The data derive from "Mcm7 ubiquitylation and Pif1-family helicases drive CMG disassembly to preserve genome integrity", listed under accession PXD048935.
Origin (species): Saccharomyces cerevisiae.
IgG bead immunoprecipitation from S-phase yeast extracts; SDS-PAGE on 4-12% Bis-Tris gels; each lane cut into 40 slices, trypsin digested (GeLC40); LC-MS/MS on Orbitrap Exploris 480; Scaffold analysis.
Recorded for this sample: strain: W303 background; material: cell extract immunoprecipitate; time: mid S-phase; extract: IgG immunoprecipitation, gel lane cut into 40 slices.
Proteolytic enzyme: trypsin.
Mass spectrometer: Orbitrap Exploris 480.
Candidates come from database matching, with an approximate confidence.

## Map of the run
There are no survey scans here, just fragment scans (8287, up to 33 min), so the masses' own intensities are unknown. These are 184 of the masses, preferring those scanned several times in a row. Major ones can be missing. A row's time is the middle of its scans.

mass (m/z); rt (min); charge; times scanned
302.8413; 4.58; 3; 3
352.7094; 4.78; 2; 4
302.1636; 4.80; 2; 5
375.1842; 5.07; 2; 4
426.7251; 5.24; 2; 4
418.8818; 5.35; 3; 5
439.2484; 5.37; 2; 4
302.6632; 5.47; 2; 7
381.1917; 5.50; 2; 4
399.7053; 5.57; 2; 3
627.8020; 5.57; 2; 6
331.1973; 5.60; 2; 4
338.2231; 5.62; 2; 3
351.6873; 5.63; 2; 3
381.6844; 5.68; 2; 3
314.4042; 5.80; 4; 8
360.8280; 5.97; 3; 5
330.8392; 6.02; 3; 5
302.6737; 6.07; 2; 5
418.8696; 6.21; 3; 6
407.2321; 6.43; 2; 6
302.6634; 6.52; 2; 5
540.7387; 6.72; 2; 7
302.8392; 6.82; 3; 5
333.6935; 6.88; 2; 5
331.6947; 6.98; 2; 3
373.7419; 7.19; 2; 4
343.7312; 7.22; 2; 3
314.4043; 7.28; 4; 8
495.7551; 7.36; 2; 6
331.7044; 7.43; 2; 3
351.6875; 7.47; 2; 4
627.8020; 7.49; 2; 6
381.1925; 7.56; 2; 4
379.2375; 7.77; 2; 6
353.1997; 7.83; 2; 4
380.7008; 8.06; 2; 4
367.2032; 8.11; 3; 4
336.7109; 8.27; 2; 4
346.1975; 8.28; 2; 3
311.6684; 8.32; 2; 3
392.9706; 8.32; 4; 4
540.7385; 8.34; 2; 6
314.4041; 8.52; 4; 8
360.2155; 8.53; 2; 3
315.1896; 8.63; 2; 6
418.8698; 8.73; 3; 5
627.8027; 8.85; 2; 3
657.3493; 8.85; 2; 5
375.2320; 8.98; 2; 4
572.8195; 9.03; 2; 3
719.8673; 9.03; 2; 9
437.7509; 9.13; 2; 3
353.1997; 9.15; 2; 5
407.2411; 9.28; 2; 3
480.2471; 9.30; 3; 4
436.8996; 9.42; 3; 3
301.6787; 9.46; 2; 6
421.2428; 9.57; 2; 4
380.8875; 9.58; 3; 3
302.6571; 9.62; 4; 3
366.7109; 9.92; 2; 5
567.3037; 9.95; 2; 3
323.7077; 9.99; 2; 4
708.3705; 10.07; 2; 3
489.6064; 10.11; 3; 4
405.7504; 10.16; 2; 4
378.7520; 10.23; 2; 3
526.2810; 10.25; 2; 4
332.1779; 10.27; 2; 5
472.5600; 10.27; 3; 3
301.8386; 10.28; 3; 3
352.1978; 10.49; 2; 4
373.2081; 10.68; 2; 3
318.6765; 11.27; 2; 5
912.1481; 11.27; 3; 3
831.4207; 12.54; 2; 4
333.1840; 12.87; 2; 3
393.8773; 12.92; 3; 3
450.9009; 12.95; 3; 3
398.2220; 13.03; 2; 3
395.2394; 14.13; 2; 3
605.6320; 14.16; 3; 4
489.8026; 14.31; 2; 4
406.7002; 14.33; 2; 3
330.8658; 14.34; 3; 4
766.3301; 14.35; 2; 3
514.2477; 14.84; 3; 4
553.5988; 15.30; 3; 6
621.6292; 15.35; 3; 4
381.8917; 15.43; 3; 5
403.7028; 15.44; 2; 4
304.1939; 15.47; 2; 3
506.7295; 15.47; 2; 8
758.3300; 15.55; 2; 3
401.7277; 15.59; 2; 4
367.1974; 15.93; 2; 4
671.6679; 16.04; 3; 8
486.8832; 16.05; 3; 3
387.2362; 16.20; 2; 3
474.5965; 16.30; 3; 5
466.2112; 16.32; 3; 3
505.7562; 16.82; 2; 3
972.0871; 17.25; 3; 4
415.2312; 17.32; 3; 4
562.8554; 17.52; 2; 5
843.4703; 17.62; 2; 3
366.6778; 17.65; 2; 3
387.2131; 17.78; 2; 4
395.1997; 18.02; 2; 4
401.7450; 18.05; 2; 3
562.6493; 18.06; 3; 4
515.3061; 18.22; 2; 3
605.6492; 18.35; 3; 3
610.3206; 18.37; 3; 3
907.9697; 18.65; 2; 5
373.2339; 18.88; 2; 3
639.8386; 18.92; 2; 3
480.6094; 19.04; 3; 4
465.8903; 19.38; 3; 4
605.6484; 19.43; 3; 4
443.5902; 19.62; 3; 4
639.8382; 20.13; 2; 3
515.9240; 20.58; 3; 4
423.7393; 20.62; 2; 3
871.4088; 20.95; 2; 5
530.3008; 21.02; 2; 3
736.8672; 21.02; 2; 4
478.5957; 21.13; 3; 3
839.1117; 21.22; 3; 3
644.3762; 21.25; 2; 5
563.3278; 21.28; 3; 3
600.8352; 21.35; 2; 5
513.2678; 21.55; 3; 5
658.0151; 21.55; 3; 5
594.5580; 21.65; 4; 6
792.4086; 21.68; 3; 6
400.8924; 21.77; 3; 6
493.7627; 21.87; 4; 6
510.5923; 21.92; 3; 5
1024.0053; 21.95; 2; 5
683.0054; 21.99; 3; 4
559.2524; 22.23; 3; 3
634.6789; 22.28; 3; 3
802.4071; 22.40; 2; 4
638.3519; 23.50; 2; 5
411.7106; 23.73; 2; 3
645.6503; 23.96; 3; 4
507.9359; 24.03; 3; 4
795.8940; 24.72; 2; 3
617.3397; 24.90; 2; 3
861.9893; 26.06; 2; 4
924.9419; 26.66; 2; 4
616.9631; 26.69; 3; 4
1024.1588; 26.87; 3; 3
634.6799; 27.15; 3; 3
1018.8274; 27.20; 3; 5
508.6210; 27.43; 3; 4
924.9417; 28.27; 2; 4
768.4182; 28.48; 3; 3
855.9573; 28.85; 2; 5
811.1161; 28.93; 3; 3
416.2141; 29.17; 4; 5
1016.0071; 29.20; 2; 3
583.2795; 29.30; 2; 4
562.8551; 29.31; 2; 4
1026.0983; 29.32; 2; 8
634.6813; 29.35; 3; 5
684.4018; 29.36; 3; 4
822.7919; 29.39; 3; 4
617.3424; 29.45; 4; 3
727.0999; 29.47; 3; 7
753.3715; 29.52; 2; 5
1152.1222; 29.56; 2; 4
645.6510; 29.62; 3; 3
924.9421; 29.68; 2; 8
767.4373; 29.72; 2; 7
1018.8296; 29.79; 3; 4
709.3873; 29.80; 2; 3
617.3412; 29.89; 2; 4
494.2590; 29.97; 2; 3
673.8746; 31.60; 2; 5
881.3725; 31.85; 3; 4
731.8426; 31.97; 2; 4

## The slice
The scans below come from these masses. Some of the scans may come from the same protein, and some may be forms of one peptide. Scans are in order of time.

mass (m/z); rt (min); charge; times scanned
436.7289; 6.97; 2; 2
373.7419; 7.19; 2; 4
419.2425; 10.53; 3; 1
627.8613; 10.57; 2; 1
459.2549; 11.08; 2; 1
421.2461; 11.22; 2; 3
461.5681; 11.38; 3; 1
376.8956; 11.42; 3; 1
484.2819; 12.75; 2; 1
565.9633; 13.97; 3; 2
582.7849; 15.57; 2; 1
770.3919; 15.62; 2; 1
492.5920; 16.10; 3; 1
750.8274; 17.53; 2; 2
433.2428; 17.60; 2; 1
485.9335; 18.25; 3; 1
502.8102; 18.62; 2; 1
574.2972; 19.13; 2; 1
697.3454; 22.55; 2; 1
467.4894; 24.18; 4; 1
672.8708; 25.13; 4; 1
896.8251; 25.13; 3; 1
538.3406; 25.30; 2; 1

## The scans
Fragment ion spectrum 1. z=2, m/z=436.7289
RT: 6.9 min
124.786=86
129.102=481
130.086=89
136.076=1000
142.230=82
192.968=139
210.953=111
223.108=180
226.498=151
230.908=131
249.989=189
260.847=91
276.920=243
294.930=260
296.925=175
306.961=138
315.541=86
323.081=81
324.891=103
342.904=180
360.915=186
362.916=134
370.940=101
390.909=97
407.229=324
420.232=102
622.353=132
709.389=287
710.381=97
Sequences that fit:
1. YSSKPYK [95%]
Ions assigned:
407.23 y(3)
622.35 y(5)
709.39 y(6)
129.10 y(1)-H2O
130.09 y(1)-NH3
223.11 a(2)
136.08 imm. Y

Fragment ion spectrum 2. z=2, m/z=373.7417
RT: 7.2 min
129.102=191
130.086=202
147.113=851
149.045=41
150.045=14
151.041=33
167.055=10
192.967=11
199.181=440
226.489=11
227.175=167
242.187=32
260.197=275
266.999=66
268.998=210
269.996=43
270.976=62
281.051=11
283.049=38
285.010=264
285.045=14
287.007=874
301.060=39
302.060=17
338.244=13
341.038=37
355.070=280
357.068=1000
Sequences that fit: not identified

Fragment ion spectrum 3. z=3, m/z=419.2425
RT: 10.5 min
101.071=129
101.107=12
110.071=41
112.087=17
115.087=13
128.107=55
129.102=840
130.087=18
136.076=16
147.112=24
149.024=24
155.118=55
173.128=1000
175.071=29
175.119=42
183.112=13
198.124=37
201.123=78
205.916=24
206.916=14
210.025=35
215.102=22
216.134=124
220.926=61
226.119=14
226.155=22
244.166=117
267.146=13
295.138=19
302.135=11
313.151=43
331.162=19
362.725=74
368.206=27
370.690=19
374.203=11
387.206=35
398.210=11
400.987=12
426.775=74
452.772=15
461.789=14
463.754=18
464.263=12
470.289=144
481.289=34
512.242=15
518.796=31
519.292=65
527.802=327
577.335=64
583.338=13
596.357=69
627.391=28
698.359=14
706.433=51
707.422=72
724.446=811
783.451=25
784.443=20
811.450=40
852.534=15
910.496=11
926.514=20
Sequences that fit:
1. TVDSKPNRLPK at M+1 [90%]
Ions assigned:
147.11 y(1)
244.17 y(2)
627.39 y(5)
724.45 y(6)
362.73 y(6)^2+
852.53 y(7)
426.78 y(7)^2+
470.29 y(8)^2+
527.80 y(9)^2+
577.34 y(10)^2+
201.12 b(2)
129.10 y(1)-H2O
130.09 y(1)-NH3
226.16 y(2)-H2O
707.42 y(6)-NH3
518.80 y(9)-H2O^2+
519.29 y(9)-NH3^2+
183.11 b(2)-H2O
173.13 a(2)
198.12 int. SK-H2O
215.10 int. VD
216.13 int. SK
302.14 int. VDS
313.15 int. DSK-H2O
331.16 int. DSK
368.21 int. PNR
481.29 int. PNRL
101.11 imm. K
112.09 imm. R-NH3

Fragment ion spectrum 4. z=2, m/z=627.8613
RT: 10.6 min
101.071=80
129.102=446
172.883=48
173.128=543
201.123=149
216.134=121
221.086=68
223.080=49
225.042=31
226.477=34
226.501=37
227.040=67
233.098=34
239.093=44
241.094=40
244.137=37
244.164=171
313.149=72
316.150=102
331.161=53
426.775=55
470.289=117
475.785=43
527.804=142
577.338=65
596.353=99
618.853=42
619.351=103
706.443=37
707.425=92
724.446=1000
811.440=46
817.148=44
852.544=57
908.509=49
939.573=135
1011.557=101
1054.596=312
Sequences that fit:
1. TVDSKPNRLPK [99%]
Ions assigned:
244.16 y(2)
724.45 y(6)
852.54 y(7)
426.78 y(7)^2+
939.57 y(8)
470.29 y(8)^2+
1054.60 y(9)
527.80 y(9)^2+
577.34 y(10)^2+
201.12 b(2)
316.15 b(3)
1011.56 b(9)
129.10 y(1)-H2O
707.43 y(6)-NH3
173.13 a(2)
618.85 precursor-H2O^2+
619.35 precursor-NH3^2+
216.13 int. SK
313.15 int. DSK-H2O
331.16 int. DSK

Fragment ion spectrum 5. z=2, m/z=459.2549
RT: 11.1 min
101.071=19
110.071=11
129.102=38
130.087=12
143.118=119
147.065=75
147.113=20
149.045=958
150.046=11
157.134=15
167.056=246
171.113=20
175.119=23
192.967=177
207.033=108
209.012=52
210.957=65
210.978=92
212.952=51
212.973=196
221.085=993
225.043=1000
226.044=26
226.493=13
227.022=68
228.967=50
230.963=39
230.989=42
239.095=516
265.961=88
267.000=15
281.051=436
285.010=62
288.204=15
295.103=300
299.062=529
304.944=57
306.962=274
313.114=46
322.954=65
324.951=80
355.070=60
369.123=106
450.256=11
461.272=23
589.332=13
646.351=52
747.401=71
Sequences that fit:
1. GLTGQTNVK [90%]
Ions assigned:
147.11 y(1)
461.27 y(4)
589.33 y(5)
646.35 y(6)
747.40 y(7)
171.11 b(2)
129.10 y(1)-H2O
130.09 y(1)-NH3
143.12 a(2)
450.26 precursor-H2O^2+
101.07 imm. Q

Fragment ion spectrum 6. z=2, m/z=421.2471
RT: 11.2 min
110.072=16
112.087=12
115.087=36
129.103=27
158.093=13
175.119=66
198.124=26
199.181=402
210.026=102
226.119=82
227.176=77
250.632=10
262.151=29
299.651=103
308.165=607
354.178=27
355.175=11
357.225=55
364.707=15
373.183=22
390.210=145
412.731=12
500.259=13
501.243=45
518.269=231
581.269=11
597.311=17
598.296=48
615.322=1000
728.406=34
Sequences that fit:
1. ILPQQSR [98%]
Ions assigned:
175.12 y(1)
262.15 y(2)
390.21 y(3)
518.27 y(4)
615.32 y(5)
308.17 y(5)^2+
728.41 y(6)
364.71 y(6)^2+
227.18 b(2)
158.09 y(1)-NH3
373.18 y(3)-NH3
500.26 y(4)-H2O
501.24 y(4)-NH3
250.63 y(4)-H2O^2+
597.31 y(5)-H2O
598.30 y(5)-NH3
299.65 y(5)-NH3^2+
199.18 a(2)
412.73 precursor-NH3^2+
198.12 int. PQ-CO
226.12 int. PQ
354.18 int. PQQ
112.09 imm. R-NH3

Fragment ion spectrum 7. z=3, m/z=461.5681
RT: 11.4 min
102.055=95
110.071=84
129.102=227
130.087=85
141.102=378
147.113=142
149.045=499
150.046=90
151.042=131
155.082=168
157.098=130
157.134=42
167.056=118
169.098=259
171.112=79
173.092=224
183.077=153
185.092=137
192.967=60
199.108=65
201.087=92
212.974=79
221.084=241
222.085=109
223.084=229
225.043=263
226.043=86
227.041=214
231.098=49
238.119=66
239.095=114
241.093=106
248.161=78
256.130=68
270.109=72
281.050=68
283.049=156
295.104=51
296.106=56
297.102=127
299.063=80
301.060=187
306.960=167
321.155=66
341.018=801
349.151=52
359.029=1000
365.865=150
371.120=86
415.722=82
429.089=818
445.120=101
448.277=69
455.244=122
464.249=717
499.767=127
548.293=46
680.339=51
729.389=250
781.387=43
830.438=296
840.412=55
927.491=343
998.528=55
Sequences that fit:
1. EASPAPTGSHSLTK [99%]
Ions assigned:
147.11 y(1)
248.16 y(2)
448.28 y(4)
729.39 y(7)
830.44 y(8)
415.72 y(8)^2+
927.49 y(9)
464.25 y(9)^2+
998.53 y(10)
499.77 y(10)^2+
548.29 y(11)^2+
365.87 y(11)^3+
201.09 b(2)
129.10 y(1)-H2O
130.09 y(1)-NH3
455.24 y(9)-H2O^2+
183.08 b(2)-H2O
270.11 b(3)-H2O
102.06 a(1)
173.09 a(2)
238.12 int. ASP-H2O
256.13 int. ASP
110.07 imm. H

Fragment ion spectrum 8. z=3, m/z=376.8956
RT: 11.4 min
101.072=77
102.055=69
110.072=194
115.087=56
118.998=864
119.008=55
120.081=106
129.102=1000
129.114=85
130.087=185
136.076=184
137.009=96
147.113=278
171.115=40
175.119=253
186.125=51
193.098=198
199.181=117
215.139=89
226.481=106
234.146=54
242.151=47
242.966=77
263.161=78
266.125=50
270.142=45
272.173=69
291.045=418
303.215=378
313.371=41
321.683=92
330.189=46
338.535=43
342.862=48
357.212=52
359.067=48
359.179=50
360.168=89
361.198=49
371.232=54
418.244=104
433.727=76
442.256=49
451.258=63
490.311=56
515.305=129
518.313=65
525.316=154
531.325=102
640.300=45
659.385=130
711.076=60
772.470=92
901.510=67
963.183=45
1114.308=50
Sequences that fit:
1. VKELQLDKR [99%]
Ions assigned:
175.12 y(1)
303.22 y(2)
418.24 y(3)
531.33 y(4)
659.39 y(5)
772.47 y(6)
901.51 y(7)
451.26 y(7)^2+
515.31 y(8)^2+
357.21 b(3)
321.68 y(5)-NH3^2+
442.26 y(7)-H2O^2+
371.23 int. KEL
101.07 imm. Q
102.06 imm. E
129.11 imm. R

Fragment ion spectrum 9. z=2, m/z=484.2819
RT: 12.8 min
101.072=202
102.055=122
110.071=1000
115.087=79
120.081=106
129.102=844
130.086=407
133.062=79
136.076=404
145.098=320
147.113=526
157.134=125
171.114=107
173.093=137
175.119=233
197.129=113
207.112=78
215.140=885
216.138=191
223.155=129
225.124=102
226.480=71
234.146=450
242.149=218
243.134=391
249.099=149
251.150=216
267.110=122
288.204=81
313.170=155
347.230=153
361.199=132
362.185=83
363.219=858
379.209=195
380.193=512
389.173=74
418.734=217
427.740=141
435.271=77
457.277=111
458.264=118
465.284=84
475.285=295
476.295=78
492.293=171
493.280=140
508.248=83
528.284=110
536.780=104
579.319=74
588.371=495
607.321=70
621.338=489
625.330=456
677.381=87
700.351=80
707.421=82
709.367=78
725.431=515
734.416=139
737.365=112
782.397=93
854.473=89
Sequences that fit:
1. LEHIQISK [99%]
Ions assigned:
147.11 y(1)
234.15 y(2)
347.23 y(3)
475.29 y(4)
588.37 y(5)
725.43 y(6)
363.22 y(6)^2+
854.47 y(7)
427.74 y(7)^2+
243.13 b(2)
380.19 b(3)
493.28 b(4)
621.34 b(5)
734.42 b(6)
129.10 y(1)-H2O
130.09 y(1)-NH3
457.28 y(4)-H2O
458.26 y(4)-NH3
707.42 y(6)-H2O
418.73 y(7)-H2O^2+
225.12 b(2)-H2O
362.19 b(3)-H2O
215.14 a(2)
465.28 a(4)
223.16 int. HI-CO
242.15 int. IQ
249.10 int. EH-H2O
251.15 int. HI
267.11 int. EH
379.21 int. HIQ
492.29 int. HIQI
508.25 int. EHIQ
101.07 imm. Q
102.06 imm. E
110.07 imm. H

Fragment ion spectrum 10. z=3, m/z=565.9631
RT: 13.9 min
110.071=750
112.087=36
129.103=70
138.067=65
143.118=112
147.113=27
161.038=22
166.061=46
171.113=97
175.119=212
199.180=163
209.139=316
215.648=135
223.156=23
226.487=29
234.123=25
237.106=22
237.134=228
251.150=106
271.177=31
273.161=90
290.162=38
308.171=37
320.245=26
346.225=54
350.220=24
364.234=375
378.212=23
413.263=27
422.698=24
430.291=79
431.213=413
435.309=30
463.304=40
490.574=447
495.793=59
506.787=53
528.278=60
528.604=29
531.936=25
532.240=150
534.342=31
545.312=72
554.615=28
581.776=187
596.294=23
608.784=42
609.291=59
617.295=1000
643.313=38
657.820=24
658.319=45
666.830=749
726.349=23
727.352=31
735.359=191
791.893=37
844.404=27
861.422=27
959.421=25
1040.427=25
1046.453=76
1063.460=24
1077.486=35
Sequences that fit:
1. LLHVAVSDSNDDVRR [99%]
Ions assigned:
175.12 y(1)
430.29 y(3)
215.65 y(3)^2+
545.31 y(4)
273.16 y(4)^2+
861.42 y(7)
431.21 y(7)^2+
532.24 y(9)^2+
581.78 y(10)^2+
617.30 y(11)^2+
666.83 y(12)^2+
735.36 y(13)^2+
490.57 y(13)^3+
791.89 y(14)^2+
364.23 b(3)
463.30 b(4)
534.34 b(5)
413.26 y(3)-NH3
643.31 y(5)-NH3
422.70 y(7)-NH3^2+
959.42 y(8)-NH3
1046.45 y(9)-NH3
608.78 y(11)-NH3^2+
657.82 y(12)-H2O^2+
658.32 y(12)-NH3^2+
726.35 y(13)-H2O^2+
346.23 b(3)-H2O
199.18 a(2)
435.31 a(4)
143.12 int. VA-CO
171.11 int. VA
209.14 int. HV-CO
223.16 int. LH-CO
237.13 int. HV
251.15 int. LH
308.17 int. HVA
350.22 int. LHV
110.07 imm. H
112.09 imm. R-NH3
609.29 y(11)-NH3^2+ M+1

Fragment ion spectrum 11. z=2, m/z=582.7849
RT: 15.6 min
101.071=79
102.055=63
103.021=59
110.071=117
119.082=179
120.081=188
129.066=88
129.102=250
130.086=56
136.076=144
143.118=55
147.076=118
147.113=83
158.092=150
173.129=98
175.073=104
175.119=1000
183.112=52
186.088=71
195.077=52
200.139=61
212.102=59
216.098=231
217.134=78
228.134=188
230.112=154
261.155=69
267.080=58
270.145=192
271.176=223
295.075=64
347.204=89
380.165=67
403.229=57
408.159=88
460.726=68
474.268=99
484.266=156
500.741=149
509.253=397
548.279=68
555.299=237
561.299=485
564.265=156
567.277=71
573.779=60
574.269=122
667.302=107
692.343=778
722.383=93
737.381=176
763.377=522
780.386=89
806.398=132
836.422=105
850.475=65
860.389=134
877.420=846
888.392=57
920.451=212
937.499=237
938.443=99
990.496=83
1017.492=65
Sequences that fit:
1. SSINAMSAVER [99%]
Ions assigned:
175.12 y(1)
403.23 y(3)
474.27 y(4)
561.30 y(5)
692.34 y(6)
763.38 y(7)
877.42 y(8)
990.50 y(9)
175.07 b(2)
158.09 y(1)-NH3
860.39 y(8)-NH3
270.15 b(3)-H2O
147.08 a(2)
573.78 precursor-H2O^2+
574.27 precursor-NH3^2+
186.09 int. NA
200.14 int. IN-CO
228.13 int. IN
102.06 imm. E

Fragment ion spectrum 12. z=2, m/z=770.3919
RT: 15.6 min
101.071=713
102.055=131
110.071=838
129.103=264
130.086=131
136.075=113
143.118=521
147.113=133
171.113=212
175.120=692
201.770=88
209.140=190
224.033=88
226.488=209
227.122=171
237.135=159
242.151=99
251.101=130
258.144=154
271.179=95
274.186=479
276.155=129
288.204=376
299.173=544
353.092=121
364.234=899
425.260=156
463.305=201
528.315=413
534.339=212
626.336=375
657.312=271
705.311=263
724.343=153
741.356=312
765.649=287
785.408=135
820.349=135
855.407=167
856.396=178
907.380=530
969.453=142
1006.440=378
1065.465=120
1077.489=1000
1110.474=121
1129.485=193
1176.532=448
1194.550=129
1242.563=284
Relative to scan 10, the neutral mass is about 156.10 Da lighter. Recurring here: scan 10's b(3), b(4), b(5) and y(1). Shifted by that mass, divided by the ion's charge: scan 10's y(3) to 274.19 (y(2) here), y(7) to 705.31 (y(6) here), y(13)^2+ to 657.31 (y(12)^2+ here).
Sequences that fit:
1. LLHVAVSDSNDDVR [99%]
Ions assigned:
175.12 y(1)
274.19 y(2)
705.31 y(6)
820.35 y(7)
907.38 y(8)
1006.44 y(9)
1077.49 y(10)
1176.53 y(11)
657.31 y(12)^2+
364.23 b(3)
463.31 b(4)
534.34 b(5)
143.12 int. VA-CO
171.11 int. VA
209.14 int. HV-CO
237.14 int. HV
258.14 int. AVS
110.07 imm. H

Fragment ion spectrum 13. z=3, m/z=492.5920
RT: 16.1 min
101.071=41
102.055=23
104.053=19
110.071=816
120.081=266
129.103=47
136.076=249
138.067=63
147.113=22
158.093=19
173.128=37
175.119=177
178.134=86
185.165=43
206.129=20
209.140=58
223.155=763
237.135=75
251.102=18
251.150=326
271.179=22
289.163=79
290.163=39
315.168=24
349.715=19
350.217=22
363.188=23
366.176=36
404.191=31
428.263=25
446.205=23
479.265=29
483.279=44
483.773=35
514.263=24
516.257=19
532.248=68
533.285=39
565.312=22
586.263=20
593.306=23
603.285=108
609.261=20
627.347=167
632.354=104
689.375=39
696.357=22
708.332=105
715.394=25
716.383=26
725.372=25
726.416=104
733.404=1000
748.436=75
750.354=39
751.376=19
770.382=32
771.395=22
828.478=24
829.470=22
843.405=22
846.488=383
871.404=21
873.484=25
Sequences that fit:
1. ILREDVFAQDNR [99%]
Ions assigned:
175.12 y(1)
289.16 y(2)
404.19 y(3)
532.25 y(4)
603.29 y(5)
750.35 y(6)
627.35 b(5)
726.42 b(6)
873.48 b(7)
158.09 y(1)-NH3
586.26 y(5)-NH3
101.07 imm. Q
102.06 imm. E
120.08 imm. F

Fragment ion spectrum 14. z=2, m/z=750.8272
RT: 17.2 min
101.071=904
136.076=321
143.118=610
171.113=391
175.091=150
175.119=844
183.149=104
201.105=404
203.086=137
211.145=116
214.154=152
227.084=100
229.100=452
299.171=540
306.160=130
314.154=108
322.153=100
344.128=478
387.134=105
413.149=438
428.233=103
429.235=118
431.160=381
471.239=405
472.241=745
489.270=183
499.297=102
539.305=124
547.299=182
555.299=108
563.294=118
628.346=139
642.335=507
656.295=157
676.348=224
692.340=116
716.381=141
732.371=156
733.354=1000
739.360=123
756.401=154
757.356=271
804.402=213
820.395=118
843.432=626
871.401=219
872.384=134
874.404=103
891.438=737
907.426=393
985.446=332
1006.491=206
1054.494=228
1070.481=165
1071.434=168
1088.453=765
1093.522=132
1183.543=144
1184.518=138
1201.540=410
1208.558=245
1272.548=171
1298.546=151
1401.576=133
Sequences that fit: unassigned

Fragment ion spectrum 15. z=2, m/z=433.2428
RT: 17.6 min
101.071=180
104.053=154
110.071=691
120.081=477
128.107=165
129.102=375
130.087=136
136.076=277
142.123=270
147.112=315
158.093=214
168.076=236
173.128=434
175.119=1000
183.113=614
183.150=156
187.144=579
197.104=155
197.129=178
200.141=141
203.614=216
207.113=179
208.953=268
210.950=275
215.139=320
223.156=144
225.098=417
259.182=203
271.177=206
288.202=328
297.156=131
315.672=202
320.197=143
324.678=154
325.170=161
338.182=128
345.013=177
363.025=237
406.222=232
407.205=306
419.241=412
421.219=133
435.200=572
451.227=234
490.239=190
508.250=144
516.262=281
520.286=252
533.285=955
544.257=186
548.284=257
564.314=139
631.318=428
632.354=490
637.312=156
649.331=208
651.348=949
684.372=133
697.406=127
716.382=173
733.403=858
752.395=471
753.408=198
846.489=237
Sequences that fit:
1. LTSIFER [85%]
Ions assigned:
175.12 y(1)
451.23 y(3)
564.31 y(4)
651.35 y(5)
752.40 y(6)
215.14 b(2)
158.09 y(1)-NH3
197.13 b(2)-H2O
187.14 a(2)
120.08 imm. F

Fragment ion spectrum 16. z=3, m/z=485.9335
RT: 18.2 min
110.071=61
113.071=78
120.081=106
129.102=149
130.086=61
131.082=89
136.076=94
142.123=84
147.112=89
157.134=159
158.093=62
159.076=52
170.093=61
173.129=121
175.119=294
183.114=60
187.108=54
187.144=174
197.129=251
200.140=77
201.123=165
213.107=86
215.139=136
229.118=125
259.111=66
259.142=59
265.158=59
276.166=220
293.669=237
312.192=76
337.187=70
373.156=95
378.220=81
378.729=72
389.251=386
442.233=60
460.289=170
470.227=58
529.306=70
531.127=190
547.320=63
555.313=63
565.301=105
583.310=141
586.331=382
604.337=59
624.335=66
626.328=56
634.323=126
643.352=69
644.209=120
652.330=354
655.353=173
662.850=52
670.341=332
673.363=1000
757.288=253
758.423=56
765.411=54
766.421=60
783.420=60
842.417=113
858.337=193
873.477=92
Sequences that fit:
1. LNVLSQQSGPVSAR [65%]
Ions assigned:
175.12 y(1)
529.31 y(5)
265.16 y(5)^2+
586.33 y(6)
293.67 y(6)^2+
673.36 y(7)
337.19 y(7)^2+
565.30 y(11)^2+
158.09 y(1)-NH3
655.35 y(7)-H2O
662.85 y(13)-H2O^2+
200.14 a(2)

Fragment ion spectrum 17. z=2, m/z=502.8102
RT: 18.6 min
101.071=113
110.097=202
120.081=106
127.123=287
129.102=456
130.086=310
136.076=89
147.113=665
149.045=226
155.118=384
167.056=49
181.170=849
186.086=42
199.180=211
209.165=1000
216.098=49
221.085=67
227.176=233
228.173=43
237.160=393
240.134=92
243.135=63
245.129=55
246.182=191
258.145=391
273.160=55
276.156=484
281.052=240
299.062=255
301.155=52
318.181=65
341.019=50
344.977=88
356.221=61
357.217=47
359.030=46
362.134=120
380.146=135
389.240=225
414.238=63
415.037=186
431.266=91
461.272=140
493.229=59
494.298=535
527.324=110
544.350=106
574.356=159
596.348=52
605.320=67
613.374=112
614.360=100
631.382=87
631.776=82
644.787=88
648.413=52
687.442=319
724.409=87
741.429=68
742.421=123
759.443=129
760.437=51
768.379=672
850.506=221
Sequences that fit: not identified

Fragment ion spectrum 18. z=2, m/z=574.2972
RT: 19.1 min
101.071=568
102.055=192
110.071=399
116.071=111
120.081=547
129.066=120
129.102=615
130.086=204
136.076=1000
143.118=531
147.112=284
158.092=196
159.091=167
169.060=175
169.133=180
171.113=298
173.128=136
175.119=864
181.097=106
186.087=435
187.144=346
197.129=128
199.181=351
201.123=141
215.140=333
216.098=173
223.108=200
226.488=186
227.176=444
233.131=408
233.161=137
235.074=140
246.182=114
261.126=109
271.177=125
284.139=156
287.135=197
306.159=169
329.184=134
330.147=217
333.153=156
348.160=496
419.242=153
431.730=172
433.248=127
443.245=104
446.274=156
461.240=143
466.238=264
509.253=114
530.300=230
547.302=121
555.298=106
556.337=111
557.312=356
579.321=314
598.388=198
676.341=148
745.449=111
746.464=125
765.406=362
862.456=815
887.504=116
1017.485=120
Sequences that fit:
1. VADPWIYQR [99%]
Ions assigned:
175.12 y(1)
466.24 y(3)
579.32 y(4)
765.41 y(5)
862.46 y(6)
431.73 y(6)^2+
171.11 b(2)
158.09 y(1)-NH3
143.12 a(2)
101.07 imm. Q
136.08 imm. Y
159.09 imm. W

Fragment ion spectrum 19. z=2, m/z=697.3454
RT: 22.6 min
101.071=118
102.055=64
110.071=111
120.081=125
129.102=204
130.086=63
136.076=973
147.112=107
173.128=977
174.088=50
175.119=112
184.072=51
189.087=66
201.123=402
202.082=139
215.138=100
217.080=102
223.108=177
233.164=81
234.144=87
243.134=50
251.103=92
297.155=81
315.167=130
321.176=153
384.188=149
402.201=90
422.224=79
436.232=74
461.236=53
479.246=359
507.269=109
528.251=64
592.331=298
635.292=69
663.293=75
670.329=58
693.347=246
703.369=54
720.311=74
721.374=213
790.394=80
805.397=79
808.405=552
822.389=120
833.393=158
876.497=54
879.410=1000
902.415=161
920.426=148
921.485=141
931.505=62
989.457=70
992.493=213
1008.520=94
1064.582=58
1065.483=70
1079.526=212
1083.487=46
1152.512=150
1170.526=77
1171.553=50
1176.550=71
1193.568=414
Sequences that fit:
1. TVNSIGEWAFNR [99%]
Ions assigned:
175.12 y(1)
436.23 y(3)
507.27 y(4)
693.35 y(5)
822.39 y(6)
879.41 y(7)
992.49 y(8)
1079.53 y(9)
1193.57 y(10)
201.12 b(2)
315.17 b(3)
402.20 b(4)
1176.55 y(10)-NH3
297.16 b(3)-H2O
384.19 b(4)-H2O
173.13 a(2)
174.09 int. NS-CO
184.07 int. NS-H2O
202.08 int. NS
102.06 imm. E
120.08 imm. F

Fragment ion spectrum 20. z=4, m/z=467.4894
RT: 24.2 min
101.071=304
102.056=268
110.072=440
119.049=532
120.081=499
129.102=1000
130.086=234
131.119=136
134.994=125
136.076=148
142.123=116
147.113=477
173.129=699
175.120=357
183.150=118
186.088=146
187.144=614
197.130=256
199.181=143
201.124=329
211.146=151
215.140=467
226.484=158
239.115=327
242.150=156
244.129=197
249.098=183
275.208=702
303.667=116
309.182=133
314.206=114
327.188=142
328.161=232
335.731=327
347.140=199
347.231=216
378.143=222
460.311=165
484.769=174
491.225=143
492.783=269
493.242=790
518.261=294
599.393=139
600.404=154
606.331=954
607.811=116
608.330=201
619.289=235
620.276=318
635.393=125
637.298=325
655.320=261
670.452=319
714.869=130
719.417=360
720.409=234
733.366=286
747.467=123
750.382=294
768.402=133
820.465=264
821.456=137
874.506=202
Sequences that fit:
1. TVTHTLMDSLLHEVDR [99%]
Ions assigned:
175.12 y(1)
518.26 y(4)
655.32 y(5)
328.16 y(5)^2+
768.40 y(6)
484.77 y(8)^2+
607.81 y(10)^2+
714.87 y(12)^2+
201.12 b(2)
327.19 b(6)^2+
637.30 y(5)-H2O
750.38 y(6)-H2O
173.13 a(2)
102.06 imm. E
110.07 imm. H

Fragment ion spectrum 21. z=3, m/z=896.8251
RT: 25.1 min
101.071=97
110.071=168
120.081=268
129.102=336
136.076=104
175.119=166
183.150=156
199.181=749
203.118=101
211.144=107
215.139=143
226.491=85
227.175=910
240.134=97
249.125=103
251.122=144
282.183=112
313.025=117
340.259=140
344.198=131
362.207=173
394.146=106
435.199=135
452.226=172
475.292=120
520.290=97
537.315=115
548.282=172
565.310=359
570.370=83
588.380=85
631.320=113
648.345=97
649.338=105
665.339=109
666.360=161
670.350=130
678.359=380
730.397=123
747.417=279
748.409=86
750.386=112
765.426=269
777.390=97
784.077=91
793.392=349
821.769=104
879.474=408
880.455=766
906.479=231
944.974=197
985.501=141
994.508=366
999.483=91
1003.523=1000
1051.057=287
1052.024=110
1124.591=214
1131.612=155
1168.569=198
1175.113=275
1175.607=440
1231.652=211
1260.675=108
Sequences that fit:
1. ILLTFIVEKENQEKPLDFENIR [99%]
Ions assigned:
175.12 y(1)
678.36 y(5)
793.39 y(6)
906.48 y(7)
1003.52 y(8)
1131.61 y(9)
1260.68 y(10)
880.46 y(14)^2+
944.97 y(15)^2+
994.51 y(16)^2+
1051.06 y(17)^2+
1124.59 y(18)^2+
1175.11 y(19)^2+
1231.65 y(20)^2+
227.18 b(2)
340.26 b(3)
588.38 b(5)
985.50 y(8)-H2O
570.37 b(5)-H2O
199.18 a(2)
183.15 int. PL-CO
211.14 int. PL
215.14 int. LT
249.13 int. TF
344.20 int. LTF-H2O
362.21 int. LTF
475.29 int. LLTF
101.07 imm. Q
120.08 imm. F
1175.61 y(19)^2+ M+1

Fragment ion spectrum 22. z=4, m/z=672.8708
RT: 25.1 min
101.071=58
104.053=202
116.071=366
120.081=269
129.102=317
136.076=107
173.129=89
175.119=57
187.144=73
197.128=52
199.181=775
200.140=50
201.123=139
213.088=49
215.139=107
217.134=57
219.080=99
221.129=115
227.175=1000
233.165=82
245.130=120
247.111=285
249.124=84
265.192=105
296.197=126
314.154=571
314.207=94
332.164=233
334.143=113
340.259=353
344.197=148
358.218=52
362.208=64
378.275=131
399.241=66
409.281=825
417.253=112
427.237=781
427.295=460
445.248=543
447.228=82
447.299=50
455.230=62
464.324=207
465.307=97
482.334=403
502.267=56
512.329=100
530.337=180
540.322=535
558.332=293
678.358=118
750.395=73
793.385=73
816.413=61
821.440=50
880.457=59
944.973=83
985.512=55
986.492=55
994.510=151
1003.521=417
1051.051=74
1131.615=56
Same neutral mass as scan 21, in a different charge state and at about the same time. Shared peaks include scan 21's y(5), y(6), y(8), y(9), y(14)^2+, y(15)^2+, y(16)^2+ and y(17)^2+.
Sequences that fit:
1. ILLTFIVEKENQEKPLDFENIR [99%]
Ions assigned:
175.12 y(1)
678.36 y(5)
793.39 y(6)
1003.52 y(8)
502.27 y(8)^2+
1131.62 y(9)
816.41 y(13)^2+
880.46 y(14)^2+
944.97 y(15)^2+
994.51 y(16)^2+
1051.05 y(17)^2+
821.44 y(20)^3+
227.18 b(2)
340.26 b(3)
985.51 y(8)-H2O
986.49 y(8)-NH3
199.18 a(2)
344.20 int. LTF-H2O
362.21 int. LTF
101.07 imm. Q
120.08 imm. F

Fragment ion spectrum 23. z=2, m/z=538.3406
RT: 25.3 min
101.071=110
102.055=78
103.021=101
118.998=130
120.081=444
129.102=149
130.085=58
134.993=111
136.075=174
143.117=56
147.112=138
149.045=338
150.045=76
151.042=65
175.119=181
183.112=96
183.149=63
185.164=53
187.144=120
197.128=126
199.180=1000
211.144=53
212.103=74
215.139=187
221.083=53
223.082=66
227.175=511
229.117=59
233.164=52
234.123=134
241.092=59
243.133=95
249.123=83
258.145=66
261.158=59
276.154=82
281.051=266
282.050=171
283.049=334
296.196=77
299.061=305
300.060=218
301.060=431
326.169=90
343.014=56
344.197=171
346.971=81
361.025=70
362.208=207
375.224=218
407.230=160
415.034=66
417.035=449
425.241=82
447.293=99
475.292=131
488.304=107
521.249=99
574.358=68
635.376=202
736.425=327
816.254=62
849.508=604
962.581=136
Sequences that fit:
1. ILLTFIVEK [99%]
Ions assigned:
147.11 y(1)
276.15 y(2)
375.22 y(3)
488.30 y(4)
635.38 y(5)
736.43 y(6)
849.51 y(7)
962.58 y(8)
227.18 b(2)
129.10 y(1)-H2O
130.09 y(1)-NH3
258.15 y(2)-H2O
199.18 a(2)
344.20 int. LTF-H2O
362.21 int. LTF
475.29 int. LLTF
102.06 imm. E
120.08 imm. F

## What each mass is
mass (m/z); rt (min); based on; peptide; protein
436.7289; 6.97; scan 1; YSSKPYK; RPN2
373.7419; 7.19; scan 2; not assigned; -
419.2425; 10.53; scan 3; TVDSKPNRLPK at M+1; GIS4
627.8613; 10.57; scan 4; TVDSKPNRLPK; GIS4
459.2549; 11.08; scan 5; GLTGQTNVK; NOP14
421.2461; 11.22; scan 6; ILPQQSR; RPN2
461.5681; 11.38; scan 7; EASPAPTGSHSLTK; RNR1
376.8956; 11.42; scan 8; VKELQLDKR; NOP14
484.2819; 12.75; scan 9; LEHIQISK; GIS4
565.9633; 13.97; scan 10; LLHVAVSDSNDDVRR; RPN2
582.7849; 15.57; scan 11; SSINAMSAVER; GIS4
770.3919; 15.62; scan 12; LLHVAVSDSNDDVR; RPN2
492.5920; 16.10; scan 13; ILREDVFAQDNR; RAT1
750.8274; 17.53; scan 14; not assigned; -
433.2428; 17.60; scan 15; LTSIFER; RPN2
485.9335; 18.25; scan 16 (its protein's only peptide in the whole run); LNVLSQQSGPVSAR (uncertain); MGA1, if the peptide is right (rests on one peptide)
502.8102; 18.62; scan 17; not assigned; -
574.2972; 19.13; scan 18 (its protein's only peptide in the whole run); VADPWIYQR; VID30 (rests on one peptide)
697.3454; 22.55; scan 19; TVNSIGEWAFNR; GIS4
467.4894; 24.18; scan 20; TVTHTLMDSLLHEVDR; VAC14
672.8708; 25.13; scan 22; ILLTFIVEKENQEKPLDFENIR; NOP14
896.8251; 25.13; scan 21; ILLTFIVEKENQEKPLDFENIR; NOP14
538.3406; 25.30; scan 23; ILLTFIVEK; NOP14

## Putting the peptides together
- Scans 1, 6, 10, 12 and 15: 5 peptides of 26S proteasome regulatory subunit RPN2 (RPN2, P32565). These scans cover residues 133-139, 571-585, 861-867 and 874-880 of its 945 residues.
- Scans 3, 4, 9, 11 and 19: 4 peptides of Protein GIS4 (GIS4, Q04233). These scans cover residues 95-102, 246-256, 619-630 and 707-717 of its 774 residues.
- Scans 5, 8, 21, 22 and 23: 4 peptides of Nucleolar complex protein 14 (NOP14, Q99207). These scans cover residues 17-25, 274-282 and 571-592 of its 810 residues.